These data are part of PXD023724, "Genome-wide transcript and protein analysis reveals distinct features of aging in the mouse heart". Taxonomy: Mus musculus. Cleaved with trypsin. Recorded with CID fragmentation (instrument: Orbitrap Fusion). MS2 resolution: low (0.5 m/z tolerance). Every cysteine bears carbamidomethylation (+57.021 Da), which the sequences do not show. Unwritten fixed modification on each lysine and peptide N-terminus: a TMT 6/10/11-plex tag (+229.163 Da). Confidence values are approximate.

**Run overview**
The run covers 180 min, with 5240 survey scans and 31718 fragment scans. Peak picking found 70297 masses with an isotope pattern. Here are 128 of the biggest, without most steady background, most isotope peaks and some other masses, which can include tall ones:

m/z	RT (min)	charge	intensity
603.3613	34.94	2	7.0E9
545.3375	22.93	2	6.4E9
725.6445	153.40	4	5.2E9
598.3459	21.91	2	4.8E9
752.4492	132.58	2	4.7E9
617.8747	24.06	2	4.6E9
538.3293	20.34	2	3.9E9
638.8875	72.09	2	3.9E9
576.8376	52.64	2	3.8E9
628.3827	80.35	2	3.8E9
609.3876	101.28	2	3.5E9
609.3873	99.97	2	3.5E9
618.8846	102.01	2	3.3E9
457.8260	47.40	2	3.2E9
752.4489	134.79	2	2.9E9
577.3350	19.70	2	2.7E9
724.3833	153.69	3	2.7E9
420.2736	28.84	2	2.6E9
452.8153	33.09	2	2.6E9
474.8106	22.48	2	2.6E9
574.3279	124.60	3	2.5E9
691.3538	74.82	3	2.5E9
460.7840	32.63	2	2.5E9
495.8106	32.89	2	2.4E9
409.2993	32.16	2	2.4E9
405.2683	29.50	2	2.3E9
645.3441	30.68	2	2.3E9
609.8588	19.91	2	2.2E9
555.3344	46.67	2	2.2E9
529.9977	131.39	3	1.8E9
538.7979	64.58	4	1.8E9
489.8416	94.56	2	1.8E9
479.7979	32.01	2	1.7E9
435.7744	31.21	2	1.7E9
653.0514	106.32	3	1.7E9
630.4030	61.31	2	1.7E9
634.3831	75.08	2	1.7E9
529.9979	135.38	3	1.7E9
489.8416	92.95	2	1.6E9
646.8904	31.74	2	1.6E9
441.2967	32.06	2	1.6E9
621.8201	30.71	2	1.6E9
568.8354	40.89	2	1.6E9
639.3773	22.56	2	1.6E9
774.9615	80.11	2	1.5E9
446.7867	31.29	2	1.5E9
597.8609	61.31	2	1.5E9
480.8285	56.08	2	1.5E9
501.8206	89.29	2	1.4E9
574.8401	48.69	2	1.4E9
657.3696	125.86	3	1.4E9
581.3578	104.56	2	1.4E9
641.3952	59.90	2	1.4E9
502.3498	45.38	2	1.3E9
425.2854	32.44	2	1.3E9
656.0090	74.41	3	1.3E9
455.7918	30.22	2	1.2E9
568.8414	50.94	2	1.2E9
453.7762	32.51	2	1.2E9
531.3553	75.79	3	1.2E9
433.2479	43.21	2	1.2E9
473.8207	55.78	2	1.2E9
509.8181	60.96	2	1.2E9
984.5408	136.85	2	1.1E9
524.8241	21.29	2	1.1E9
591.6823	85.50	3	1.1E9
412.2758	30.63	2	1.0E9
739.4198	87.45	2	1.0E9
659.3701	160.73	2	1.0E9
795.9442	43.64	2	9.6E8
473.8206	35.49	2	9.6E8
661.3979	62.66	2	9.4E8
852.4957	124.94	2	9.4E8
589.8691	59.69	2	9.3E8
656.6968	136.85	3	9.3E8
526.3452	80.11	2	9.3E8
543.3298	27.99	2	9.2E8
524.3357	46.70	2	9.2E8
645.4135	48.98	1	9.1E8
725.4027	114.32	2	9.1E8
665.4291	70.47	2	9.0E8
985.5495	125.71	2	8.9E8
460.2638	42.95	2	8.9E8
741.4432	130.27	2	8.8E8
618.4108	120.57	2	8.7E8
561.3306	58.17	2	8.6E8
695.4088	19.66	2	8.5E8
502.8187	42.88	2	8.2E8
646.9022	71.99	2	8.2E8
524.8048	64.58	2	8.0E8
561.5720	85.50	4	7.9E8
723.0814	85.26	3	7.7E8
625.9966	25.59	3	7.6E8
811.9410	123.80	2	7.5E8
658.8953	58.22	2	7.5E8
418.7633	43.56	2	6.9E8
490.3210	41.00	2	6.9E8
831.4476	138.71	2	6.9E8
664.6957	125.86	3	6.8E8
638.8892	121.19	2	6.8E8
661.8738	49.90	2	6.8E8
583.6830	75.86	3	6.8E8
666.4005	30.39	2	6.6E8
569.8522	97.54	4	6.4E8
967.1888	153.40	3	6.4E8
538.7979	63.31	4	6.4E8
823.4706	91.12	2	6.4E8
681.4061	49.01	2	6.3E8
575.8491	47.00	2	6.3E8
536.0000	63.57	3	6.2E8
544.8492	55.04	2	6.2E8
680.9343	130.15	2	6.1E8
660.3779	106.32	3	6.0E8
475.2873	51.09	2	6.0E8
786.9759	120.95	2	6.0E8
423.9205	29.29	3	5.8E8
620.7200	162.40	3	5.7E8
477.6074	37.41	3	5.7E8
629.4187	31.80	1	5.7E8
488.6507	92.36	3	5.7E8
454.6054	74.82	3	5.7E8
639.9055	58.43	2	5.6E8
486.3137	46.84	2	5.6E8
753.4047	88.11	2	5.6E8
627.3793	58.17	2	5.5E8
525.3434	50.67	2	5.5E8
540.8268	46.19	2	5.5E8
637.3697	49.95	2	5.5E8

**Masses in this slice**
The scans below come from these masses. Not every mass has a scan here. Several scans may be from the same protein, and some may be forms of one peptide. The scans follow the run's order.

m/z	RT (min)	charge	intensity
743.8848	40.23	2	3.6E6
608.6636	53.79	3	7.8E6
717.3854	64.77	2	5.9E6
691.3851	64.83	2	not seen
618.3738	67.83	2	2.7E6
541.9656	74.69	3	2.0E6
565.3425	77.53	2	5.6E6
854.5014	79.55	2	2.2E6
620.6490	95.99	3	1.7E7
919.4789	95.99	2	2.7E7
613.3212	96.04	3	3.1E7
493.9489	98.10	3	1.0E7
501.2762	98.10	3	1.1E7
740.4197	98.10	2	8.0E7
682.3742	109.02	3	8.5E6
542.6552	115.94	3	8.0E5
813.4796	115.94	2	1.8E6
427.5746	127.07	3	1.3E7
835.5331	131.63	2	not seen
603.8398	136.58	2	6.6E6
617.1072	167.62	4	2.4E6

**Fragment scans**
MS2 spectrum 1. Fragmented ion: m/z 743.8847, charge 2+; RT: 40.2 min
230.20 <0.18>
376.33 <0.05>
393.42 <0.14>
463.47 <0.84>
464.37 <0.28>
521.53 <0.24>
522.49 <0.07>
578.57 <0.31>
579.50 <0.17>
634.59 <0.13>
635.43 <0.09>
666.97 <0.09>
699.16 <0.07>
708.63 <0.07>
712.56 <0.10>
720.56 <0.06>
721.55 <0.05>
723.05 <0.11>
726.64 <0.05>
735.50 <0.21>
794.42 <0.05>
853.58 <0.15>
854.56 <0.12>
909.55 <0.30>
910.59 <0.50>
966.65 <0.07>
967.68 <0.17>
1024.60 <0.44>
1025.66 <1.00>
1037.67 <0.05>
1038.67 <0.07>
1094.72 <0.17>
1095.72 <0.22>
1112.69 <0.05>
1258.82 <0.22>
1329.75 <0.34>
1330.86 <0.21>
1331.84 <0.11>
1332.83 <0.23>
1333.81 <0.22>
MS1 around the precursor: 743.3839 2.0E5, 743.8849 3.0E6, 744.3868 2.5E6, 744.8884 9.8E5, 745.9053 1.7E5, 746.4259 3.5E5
Fragment annotation: y1+ 376.33, y2+ 463.47, y3+ 578.57, y5+ 853.58, y6+ 966.65, y7+ 1037.67, y8+ 1094.72, b1+ 393.42, b3+ 521.53, b4+ 634.59, b5+ 794.42, b6+ 909.55, b7+ 1024.60, y2+ iso1 464.37, b3+ iso1 522.49
Candidate sequences: {"YGALCDDSK": "near certain, 99%"}
From: Inositol hexakisphosphate and diphosphoinositol-pentakisphosphate kinase 2 (Ppip5k2, Q6ZQB6)

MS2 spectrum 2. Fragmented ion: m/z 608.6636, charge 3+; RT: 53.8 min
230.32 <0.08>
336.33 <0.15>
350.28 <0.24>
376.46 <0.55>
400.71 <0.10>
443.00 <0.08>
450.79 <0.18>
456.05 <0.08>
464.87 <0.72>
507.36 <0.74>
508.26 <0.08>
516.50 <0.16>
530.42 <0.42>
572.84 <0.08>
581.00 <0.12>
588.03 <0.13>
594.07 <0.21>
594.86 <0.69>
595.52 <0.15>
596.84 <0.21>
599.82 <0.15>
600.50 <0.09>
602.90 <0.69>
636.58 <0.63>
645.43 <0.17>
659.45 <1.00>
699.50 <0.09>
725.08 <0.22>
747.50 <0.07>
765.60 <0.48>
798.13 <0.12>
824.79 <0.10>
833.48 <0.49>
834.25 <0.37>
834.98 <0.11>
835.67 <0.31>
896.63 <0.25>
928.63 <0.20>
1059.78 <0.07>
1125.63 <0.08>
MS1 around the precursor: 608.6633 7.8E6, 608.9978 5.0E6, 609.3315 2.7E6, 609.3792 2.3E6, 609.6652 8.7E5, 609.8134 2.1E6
Fragment annotation: y1+ 376.46, y2+ 507.36, y3+ 636.58, y4+ 765.60, y5+ 896.63, y7+ 1125.63, b4+ 699.50, b4++ 350.28, b5++ 400.71, b6+ 928.63, b6++ 464.87, b7+ 1059.78, b7++ 530.42, b8++ 594.86, b9++ 659.45, b10++ 725.08, y4-H2O+ 747.50, b6-H2O++ 456.05, p-H2O+++ 602.90, y2+ iso1 508.26
Candidate sequences: {"RALETQMEEMK": "near certain, 99%"}
From: Myosin-11 (Myh11, O08638)

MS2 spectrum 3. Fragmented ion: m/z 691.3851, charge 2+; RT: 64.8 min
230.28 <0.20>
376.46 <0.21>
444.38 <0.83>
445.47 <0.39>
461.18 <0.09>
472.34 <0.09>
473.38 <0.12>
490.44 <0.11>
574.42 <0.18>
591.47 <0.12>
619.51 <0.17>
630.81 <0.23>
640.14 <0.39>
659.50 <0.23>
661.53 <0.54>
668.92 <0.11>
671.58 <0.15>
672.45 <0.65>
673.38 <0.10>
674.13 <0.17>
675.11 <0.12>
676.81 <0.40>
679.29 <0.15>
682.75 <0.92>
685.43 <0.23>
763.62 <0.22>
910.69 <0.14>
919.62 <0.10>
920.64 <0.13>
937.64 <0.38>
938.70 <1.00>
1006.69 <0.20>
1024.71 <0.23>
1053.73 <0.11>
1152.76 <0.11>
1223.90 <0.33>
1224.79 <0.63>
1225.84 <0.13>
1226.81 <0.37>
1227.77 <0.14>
Fragment annotation: y1+ 376.46, y2+ 490.44, y4+ 763.62, y5+ 910.69, y6+ 1024.71, b3+ 472.34, b4+ 619.51, b7+ 1006.69, y2-NH3+ 473.38, y3-NH3+ 659.50, a3+ 444.38, a4+ 591.47, p-H2O++ 682.75
Candidate sequences: {"GANFSWNK": "near certain, 99%"}
From: NADH dehydrogenase [ubiquinone] iron-sulfur protein 4, mitochondrial (Ndufs4, Q9CXZ1)

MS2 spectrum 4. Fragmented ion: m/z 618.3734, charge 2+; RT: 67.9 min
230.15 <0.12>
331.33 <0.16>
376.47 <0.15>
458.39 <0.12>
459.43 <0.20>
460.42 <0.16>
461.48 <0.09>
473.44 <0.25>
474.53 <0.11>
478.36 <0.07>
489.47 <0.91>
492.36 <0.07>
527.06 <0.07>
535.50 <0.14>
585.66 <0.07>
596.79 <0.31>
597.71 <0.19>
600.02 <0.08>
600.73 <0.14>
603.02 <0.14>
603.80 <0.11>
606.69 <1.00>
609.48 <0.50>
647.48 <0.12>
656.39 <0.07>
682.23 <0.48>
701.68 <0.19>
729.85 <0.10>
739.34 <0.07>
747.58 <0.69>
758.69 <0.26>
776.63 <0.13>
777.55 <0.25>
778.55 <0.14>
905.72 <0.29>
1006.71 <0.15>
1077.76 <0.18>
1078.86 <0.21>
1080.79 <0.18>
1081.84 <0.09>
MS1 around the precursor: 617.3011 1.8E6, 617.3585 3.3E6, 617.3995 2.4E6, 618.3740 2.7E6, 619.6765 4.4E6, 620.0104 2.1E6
Fragment annotation: y1+ 376.47, y2+ 489.47, y4+ 701.68, y5+ 758.69, y6+ 905.72, b1+ 331.33, b2+ 478.36, b3+ 535.50, b5+ 747.58, p-H2O++ 609.48
Candidate sequences: {"TFGPDLK": "very likely, 95%"}
From: Alpha-2-antiplasmin (Serpinf2, Q61247)

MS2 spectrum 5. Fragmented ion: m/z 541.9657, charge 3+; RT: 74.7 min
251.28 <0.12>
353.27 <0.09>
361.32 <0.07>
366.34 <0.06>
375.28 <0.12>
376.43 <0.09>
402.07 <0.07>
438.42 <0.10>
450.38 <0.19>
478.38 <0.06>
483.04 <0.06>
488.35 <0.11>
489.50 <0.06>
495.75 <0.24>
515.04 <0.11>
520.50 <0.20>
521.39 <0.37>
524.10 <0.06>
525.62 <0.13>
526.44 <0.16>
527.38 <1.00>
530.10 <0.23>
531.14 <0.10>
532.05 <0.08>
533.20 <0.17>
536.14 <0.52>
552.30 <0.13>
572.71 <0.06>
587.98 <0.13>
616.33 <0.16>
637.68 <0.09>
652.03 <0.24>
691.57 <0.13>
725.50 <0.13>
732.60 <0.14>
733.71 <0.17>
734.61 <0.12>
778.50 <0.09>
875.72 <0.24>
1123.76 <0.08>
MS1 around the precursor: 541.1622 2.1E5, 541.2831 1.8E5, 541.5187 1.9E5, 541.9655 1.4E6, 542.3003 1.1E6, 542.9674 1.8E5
Fragment annotation: y4+ 450.38, y5+ 521.39, y7+ 691.57, y8+ 778.50, y9+ 875.72, y9++ 438.42, y11+ 1123.76, b2++ 251.28, b7++ 495.75, b8++ 552.30, b9++ 587.98, b10++ 616.33, b11++ 652.03, b12++ 725.50, b4-NH3+ 732.60, y3-H2O+ or b4++ 375.28, p-H2O+++ 536.14
Candidate sequences: {"RDFTPSGIAGAFR": "near certain, 99%"}
From: ATP synthase F(0) complex subunit f, mitochondrial (Atp5mf, P56135)

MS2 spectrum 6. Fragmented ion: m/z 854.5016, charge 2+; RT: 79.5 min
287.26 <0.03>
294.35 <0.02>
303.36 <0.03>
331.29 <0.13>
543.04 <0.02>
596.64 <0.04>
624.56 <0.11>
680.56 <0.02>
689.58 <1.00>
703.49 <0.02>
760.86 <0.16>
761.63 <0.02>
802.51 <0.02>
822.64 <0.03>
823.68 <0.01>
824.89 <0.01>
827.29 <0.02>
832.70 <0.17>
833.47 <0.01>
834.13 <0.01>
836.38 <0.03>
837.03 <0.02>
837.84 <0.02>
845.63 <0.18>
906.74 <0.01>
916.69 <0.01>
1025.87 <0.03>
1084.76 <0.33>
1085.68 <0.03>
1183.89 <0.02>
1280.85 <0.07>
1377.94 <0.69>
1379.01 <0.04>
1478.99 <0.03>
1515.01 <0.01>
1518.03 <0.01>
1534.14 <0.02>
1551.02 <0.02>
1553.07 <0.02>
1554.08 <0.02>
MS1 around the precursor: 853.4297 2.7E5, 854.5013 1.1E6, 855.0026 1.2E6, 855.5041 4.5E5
Fragment annotation: y8+ 802.51, y11+ 1084.76, y11++ 543.04, y13+ 1280.85, y14+ 1377.94, y14++ 689.58, b1+ 331.29, b4+ 624.56, y14-H2O++ 680.56, a1+ 303.36, a4+ 596.64, p-H2O++ 845.63, y11+ iso1 1085.68, y14+ iso1 1379.01
Candidate sequences: {"TPPVPANVSGATVLR": "near certain, 99%"}
From: Muscular LMNA-interacting protein (Mlip, Q5FW52)

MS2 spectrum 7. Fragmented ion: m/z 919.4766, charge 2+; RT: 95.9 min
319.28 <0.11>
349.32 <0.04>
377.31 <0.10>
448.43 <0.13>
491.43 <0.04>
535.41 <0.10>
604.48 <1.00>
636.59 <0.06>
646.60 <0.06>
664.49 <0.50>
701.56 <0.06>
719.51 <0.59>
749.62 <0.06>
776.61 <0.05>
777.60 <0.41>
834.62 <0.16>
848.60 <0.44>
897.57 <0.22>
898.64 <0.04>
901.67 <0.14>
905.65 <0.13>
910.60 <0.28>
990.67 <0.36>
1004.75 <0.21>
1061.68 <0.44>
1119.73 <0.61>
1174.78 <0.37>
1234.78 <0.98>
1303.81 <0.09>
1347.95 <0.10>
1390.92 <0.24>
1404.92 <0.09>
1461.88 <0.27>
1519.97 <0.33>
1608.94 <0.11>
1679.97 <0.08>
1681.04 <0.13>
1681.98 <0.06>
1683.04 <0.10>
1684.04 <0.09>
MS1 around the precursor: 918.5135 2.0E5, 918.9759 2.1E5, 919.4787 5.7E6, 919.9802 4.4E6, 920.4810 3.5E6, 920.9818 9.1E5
Fragment annotation: y5+ 491.43, y6+ 604.48, y7+ 719.51, y8+ 834.62, y10+ 990.67, y11+ 1061.68, y12+ 1174.78, y13+ 1303.81, y14+ 1390.92, y15+ 1461.88, b1+ 377.31, b2+ 448.43, b3+ 535.41, b4+ 664.49, b5+ 777.60, b6+ 848.60, b7+ 905.65, b8+ 1004.75, b9+ 1119.73, b10+ 1234.78, b11+ 1347.95, b12+ 1404.92, y7-H2O+ 701.56, b4-H2O+ 646.60, a1+ 349.32, a4+ 636.59, a5+ 749.62, p-H2O++ 910.60
Candidate sequences: {"FASEIAGVDDLGTTGR": "near certain, 99%"}
From: NADH-ubiquinone oxidoreductase 75 kDa subunit, mitochondrial (Ndufs1, Q91VD9)

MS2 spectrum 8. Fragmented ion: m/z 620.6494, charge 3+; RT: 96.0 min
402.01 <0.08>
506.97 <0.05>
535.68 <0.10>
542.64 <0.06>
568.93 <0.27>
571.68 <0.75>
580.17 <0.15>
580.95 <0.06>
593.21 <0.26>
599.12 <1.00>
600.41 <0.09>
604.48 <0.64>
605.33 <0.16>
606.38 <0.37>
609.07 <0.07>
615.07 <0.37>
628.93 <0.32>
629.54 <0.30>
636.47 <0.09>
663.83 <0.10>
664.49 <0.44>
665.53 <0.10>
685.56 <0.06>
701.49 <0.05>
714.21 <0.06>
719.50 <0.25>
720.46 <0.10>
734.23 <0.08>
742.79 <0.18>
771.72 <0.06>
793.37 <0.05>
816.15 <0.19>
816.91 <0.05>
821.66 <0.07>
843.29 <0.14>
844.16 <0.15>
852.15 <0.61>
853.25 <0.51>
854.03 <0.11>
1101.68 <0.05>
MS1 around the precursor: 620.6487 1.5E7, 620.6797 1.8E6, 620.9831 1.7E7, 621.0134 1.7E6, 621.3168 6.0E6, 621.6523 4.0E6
Fragment annotation: y6+ 604.48, y7+ 719.50, y10++ 506.97, y11++ 542.64, y12++ 599.12, y15++ 742.79, b4+ 664.49, b9++ 571.68, b10++ 628.93, b11++ 685.56, b12++ 714.21, y7-H2O+ 701.49, a4+ 636.47, p-H2O+++ 615.07, y6+ iso1 605.33, b4+ iso1 665.53, y7+ iso1 720.46
Candidate sequences: {"FASEIAGVDDLGTTGR plus a sodium ion in place of a proton (+21.982 Da), site not determined": "toss-up, 40%"}
From: NADH-ubiquinone oxidoreductase 75 kDa subunit, mitochondrial (Ndufs1, Q91VD9), if the peptide is right

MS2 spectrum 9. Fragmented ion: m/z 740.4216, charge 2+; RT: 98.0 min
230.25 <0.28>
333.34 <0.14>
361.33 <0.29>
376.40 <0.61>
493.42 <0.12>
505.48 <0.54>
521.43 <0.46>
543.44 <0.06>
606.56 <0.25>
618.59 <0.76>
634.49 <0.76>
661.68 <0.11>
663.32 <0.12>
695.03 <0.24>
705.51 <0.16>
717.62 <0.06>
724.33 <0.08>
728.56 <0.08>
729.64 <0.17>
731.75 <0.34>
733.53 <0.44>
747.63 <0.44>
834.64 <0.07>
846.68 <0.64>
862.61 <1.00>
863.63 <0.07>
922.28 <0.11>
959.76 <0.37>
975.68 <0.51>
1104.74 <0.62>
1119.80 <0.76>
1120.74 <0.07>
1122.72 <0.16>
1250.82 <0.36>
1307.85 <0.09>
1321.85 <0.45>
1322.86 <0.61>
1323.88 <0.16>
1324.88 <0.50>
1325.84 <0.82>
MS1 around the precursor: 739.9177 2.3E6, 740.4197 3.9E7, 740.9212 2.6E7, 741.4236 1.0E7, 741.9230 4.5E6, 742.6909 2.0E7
Fragment annotation: y1+ 376.40, y2+ 505.48, y3+ 618.59, y4+ 747.63, y5+ 846.68, y6+ 959.76, y7+ 1119.80, b1+ 361.33, b2+ 521.43, b3+ 634.49, b4+ 733.53, b5+ 862.61, b6+ 975.68, b7+ 1104.74, y4-H2O+ 729.64, a1+ 333.34, a2+ 493.42, a3+ 606.56, a4+ 705.51, a5+ 834.64, p-H2O++ 731.75, b5+ iso1 863.63, y7+ iso1 1120.74
Candidate sequences: {"MCLVEIEK": "near certain, 99%"}
From: NADH-ubiquinone oxidoreductase 75 kDa subunit, mitochondrial (Ndufs1, Q91VD9)

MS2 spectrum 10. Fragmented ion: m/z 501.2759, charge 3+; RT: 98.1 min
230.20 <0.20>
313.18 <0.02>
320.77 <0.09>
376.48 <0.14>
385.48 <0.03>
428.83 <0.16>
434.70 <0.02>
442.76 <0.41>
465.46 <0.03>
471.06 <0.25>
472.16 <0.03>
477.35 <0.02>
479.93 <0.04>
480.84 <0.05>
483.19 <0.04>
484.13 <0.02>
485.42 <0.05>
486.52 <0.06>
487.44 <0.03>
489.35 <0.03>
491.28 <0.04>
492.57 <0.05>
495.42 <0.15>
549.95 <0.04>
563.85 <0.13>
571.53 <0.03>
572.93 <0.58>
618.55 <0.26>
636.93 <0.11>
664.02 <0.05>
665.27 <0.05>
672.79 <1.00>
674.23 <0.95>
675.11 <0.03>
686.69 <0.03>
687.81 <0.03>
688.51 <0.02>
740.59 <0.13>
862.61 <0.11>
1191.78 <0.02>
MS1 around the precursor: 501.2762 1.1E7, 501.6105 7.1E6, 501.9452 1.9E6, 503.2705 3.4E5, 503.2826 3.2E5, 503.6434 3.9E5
Fragment annotation: y3+ 618.55, y4++ 385.48, y5++ 434.70, y6++ 491.28, y7++ 571.53, b5++ 442.76, b7++ 563.85, y1+ or y4-H2O++ 376.48, p-H2O+++ 495.42
Candidate sequences: {"MCLVEIEK with a sodium ion in place of a proton (+21.982 Da) (unlocalised)": "toss-up, 40%"}
From: NADH-ubiquinone oxidoreductase 75 kDa subunit, mitochondrial (Ndufs1, Q91VD9), if the peptide is right

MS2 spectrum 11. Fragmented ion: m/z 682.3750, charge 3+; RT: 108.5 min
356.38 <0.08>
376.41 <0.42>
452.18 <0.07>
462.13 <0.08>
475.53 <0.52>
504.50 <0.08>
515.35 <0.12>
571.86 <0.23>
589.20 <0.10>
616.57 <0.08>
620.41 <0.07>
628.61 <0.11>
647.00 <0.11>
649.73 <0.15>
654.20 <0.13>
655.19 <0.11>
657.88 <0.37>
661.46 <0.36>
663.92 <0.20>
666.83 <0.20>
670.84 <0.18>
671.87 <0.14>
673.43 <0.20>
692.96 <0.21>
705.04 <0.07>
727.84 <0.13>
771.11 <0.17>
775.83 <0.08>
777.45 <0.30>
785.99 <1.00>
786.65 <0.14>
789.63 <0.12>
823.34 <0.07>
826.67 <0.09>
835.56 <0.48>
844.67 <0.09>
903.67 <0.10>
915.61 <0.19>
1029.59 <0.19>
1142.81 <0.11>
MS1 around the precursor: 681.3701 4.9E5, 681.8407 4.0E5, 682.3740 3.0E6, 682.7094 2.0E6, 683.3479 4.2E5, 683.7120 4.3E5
Fragment annotation: y1+ 376.41, y2+ 475.53, y3+ 661.46, y4+ 789.63, y5+ 903.67, y9++ 657.88, b3+ 616.57, b6+ 915.61, b7+ 1029.59, b7++ 515.35, b8+ 1142.81, b8++ 571.86, b10++ 692.96, b11++ 785.99, b12++ 835.56, y11-H2O++ 771.11, b12-H2O++ or b5-H2O+ 826.67, y12++ or b5+ 844.67
Candidate sequences: {"QEEDLANINQWVK": "near certain, 99%"}
From: Alpha-2-antiplasmin (Serpinf2, Q61247)

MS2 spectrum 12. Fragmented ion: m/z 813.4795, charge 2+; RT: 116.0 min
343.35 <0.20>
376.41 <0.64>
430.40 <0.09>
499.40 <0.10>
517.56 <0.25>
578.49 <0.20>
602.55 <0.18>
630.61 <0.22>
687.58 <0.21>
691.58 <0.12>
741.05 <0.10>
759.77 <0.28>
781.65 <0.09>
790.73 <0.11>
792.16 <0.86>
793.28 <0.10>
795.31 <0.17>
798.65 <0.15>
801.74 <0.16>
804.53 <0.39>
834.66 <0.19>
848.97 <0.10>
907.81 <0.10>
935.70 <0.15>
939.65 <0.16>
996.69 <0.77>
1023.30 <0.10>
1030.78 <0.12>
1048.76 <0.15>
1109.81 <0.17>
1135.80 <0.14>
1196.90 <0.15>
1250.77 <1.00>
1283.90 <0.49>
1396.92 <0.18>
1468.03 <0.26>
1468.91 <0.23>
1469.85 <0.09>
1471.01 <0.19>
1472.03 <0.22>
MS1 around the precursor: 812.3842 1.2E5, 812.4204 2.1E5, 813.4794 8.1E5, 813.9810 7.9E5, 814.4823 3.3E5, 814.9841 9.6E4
Fragment annotation: y1+ 376.41, y3+ 578.49, y4+ 691.58, y6+ 939.65, y7+ 996.69, y8+ 1109.81, y9+ 1196.90, y10+ 1283.90, b1+ 343.35, b2+ 430.40, b3+ 517.56, b4+ 630.61, b5+ 687.58, b6+ 834.66, b7+ 935.70, b8+ 1048.76, b9+ 1135.80, b10+ 1250.77, b3-H2O+ 499.40, b8-H2O+ 1030.78, a4+ 602.55, p-H2O++ 804.53
Candidate sequences: {"ISSIGFTLSDK": "near certain, 99%"}
From: Complex I intermediate-associated protein 30, mitochondrial (Ndufaf1, Q9CWX2)

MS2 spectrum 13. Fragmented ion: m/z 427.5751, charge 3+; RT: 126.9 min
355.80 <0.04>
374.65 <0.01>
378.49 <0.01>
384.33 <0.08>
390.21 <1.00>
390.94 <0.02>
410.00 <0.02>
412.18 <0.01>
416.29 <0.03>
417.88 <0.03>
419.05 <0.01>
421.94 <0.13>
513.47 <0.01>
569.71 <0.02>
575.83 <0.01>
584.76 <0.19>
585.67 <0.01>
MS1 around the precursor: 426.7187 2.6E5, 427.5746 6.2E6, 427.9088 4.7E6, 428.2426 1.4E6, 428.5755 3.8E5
Fragment annotation: y6+ 584.76, y8++ 417.88, b1+ 390.21, p-H2O+++ 421.94, y6+ iso1 585.67
Candidate sequences: {"CGHLAAPGLR": "very likely, 85%"}
From: Thymidine kinase 2, mitochondrial (Tk2, A0A1D5RLH9)

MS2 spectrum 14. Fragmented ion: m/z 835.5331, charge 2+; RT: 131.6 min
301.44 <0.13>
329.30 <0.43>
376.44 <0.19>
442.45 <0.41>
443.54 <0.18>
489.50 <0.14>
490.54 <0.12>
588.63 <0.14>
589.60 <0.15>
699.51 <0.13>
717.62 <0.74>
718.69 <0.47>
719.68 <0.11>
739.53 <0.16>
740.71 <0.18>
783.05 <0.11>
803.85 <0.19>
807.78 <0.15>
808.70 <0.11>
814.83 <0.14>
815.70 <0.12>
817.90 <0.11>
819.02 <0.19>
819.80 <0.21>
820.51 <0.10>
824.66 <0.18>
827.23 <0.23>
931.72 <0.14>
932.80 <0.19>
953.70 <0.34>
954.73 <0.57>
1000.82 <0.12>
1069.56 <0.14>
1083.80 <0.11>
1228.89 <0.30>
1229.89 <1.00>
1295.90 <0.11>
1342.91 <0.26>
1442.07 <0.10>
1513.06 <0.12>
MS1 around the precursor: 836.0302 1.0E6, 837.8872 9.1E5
Fragment annotation: no ion series assigned
Candidate sequences: no reliable match

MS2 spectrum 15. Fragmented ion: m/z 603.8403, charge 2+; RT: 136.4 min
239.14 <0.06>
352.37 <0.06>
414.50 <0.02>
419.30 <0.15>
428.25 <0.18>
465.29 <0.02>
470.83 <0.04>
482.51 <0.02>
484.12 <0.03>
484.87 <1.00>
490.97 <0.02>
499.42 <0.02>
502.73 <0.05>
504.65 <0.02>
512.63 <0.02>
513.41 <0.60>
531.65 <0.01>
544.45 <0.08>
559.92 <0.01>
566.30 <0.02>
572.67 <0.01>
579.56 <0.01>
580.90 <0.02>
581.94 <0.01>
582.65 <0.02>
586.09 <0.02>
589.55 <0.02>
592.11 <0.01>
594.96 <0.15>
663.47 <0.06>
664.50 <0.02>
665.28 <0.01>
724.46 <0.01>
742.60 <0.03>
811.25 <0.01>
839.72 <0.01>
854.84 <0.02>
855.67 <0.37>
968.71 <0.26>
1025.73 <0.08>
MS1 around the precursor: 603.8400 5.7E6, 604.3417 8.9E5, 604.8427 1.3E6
Fragment annotation: y2+ 239.14, y3+ 352.37, y5+ 566.30, y6+ 663.47, b3+ 544.45, b5+ 742.60, b6+ 855.67, b7+ 968.71, b8+ 1025.73, p-H2O++ 594.96, y6+ iso1 664.50
Candidate sequences: {"GWAPTLIGY": "near certain, 99%"}
From: Solute carrier family 25 member 3 (Slc25a3, Q8VEM8)

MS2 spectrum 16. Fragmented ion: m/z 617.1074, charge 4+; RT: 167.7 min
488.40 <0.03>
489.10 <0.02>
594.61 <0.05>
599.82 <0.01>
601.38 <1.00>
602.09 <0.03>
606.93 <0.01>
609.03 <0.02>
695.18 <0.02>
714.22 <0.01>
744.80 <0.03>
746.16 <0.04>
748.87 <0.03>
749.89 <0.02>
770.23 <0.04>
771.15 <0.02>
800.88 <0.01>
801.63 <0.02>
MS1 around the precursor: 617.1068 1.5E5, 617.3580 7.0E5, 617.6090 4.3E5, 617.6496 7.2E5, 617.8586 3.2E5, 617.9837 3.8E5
Fragment annotation: y4++ 488.40, b12++ 746.16, b5-H2O+ 601.38
Candidate sequences: {"GM[+15.9949]GGAFVLVLYDEIKK with a sodium ion in place of a proton (+21.982 Da) (unlocalised)": "long shot, 35%"}
From: ADP/ATP translocase 1 (Slc25a4, P48962) (or a close relative), if the peptide is right

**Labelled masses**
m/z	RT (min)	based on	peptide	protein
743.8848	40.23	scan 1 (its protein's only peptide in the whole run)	YGALCDDSK	Ppip5k2 (rests on one peptide)
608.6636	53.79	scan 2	RALETQMEEMK	Myh11
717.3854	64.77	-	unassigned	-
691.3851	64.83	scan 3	GANFSWNK	Ndufs4
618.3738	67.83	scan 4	TFGPDLK	Serpinf2
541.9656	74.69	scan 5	RDFTPSGIAGAFR	Atp5mf
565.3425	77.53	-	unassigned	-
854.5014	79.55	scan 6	TPPVPANVSGATVLR	Mlip
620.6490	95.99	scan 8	FASEIAGVDDLGTTGR and a sodium ion in place of a proton (+21.982 Da), position not fixed by the fragments (only a guess)	Ndufs1, if the peptide is right
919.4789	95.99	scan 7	FASEIAGVDDLGTTGR	Ndufs1
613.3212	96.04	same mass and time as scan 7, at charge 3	FASEIAGVDDLGTTGR	Ndufs1
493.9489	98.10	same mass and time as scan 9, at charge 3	MCLVEIEK	Ndufs1
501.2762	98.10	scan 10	MCLVEIEK and a sodium ion in place of a proton (+21.982 Da), position not fixed by the fragments (only a guess)	Ndufs1, if the peptide is right
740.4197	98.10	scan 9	MCLVEIEK	Ndufs1
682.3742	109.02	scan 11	QEEDLANINQWVK	Serpinf2
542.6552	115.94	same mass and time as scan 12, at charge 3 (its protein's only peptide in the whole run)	ISSIGFTLSDK	Ndufaf1 (rests on one peptide)
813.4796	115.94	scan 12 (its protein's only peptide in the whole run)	ISSIGFTLSDK	Ndufaf1 (rests on one peptide)
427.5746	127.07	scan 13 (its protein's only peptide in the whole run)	CGHLAAPGLR	Tk2 (rests on one peptide)
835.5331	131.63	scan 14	unassigned	-
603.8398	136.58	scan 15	GWAPTLIGY	Slc25a3
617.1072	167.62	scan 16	GM[+15.9949]GGAFVLVLYDEIKK, carrying a sodium ion in place of a proton (+21.982 Da) at an undetermined site (only a guess)	Slc25a4 (or a close relative), if the peptide is right

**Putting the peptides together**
- Scans 4 and 11: 2 peptides of Alpha-2-antiplasmin (Serpinf2, Q61247). These scans cover residues 197-209 and 469-475 of its 491 residues.
- Scans 7 and 9: 2 peptides of NADH-ubiquinone oxidoreductase 75 kDa subunit, mitochondrial (Ndufs1, Q91VD9). These scans cover residues 77-84 and 185-200 of its 727 residues. Scans 8 and 10 may belong here too.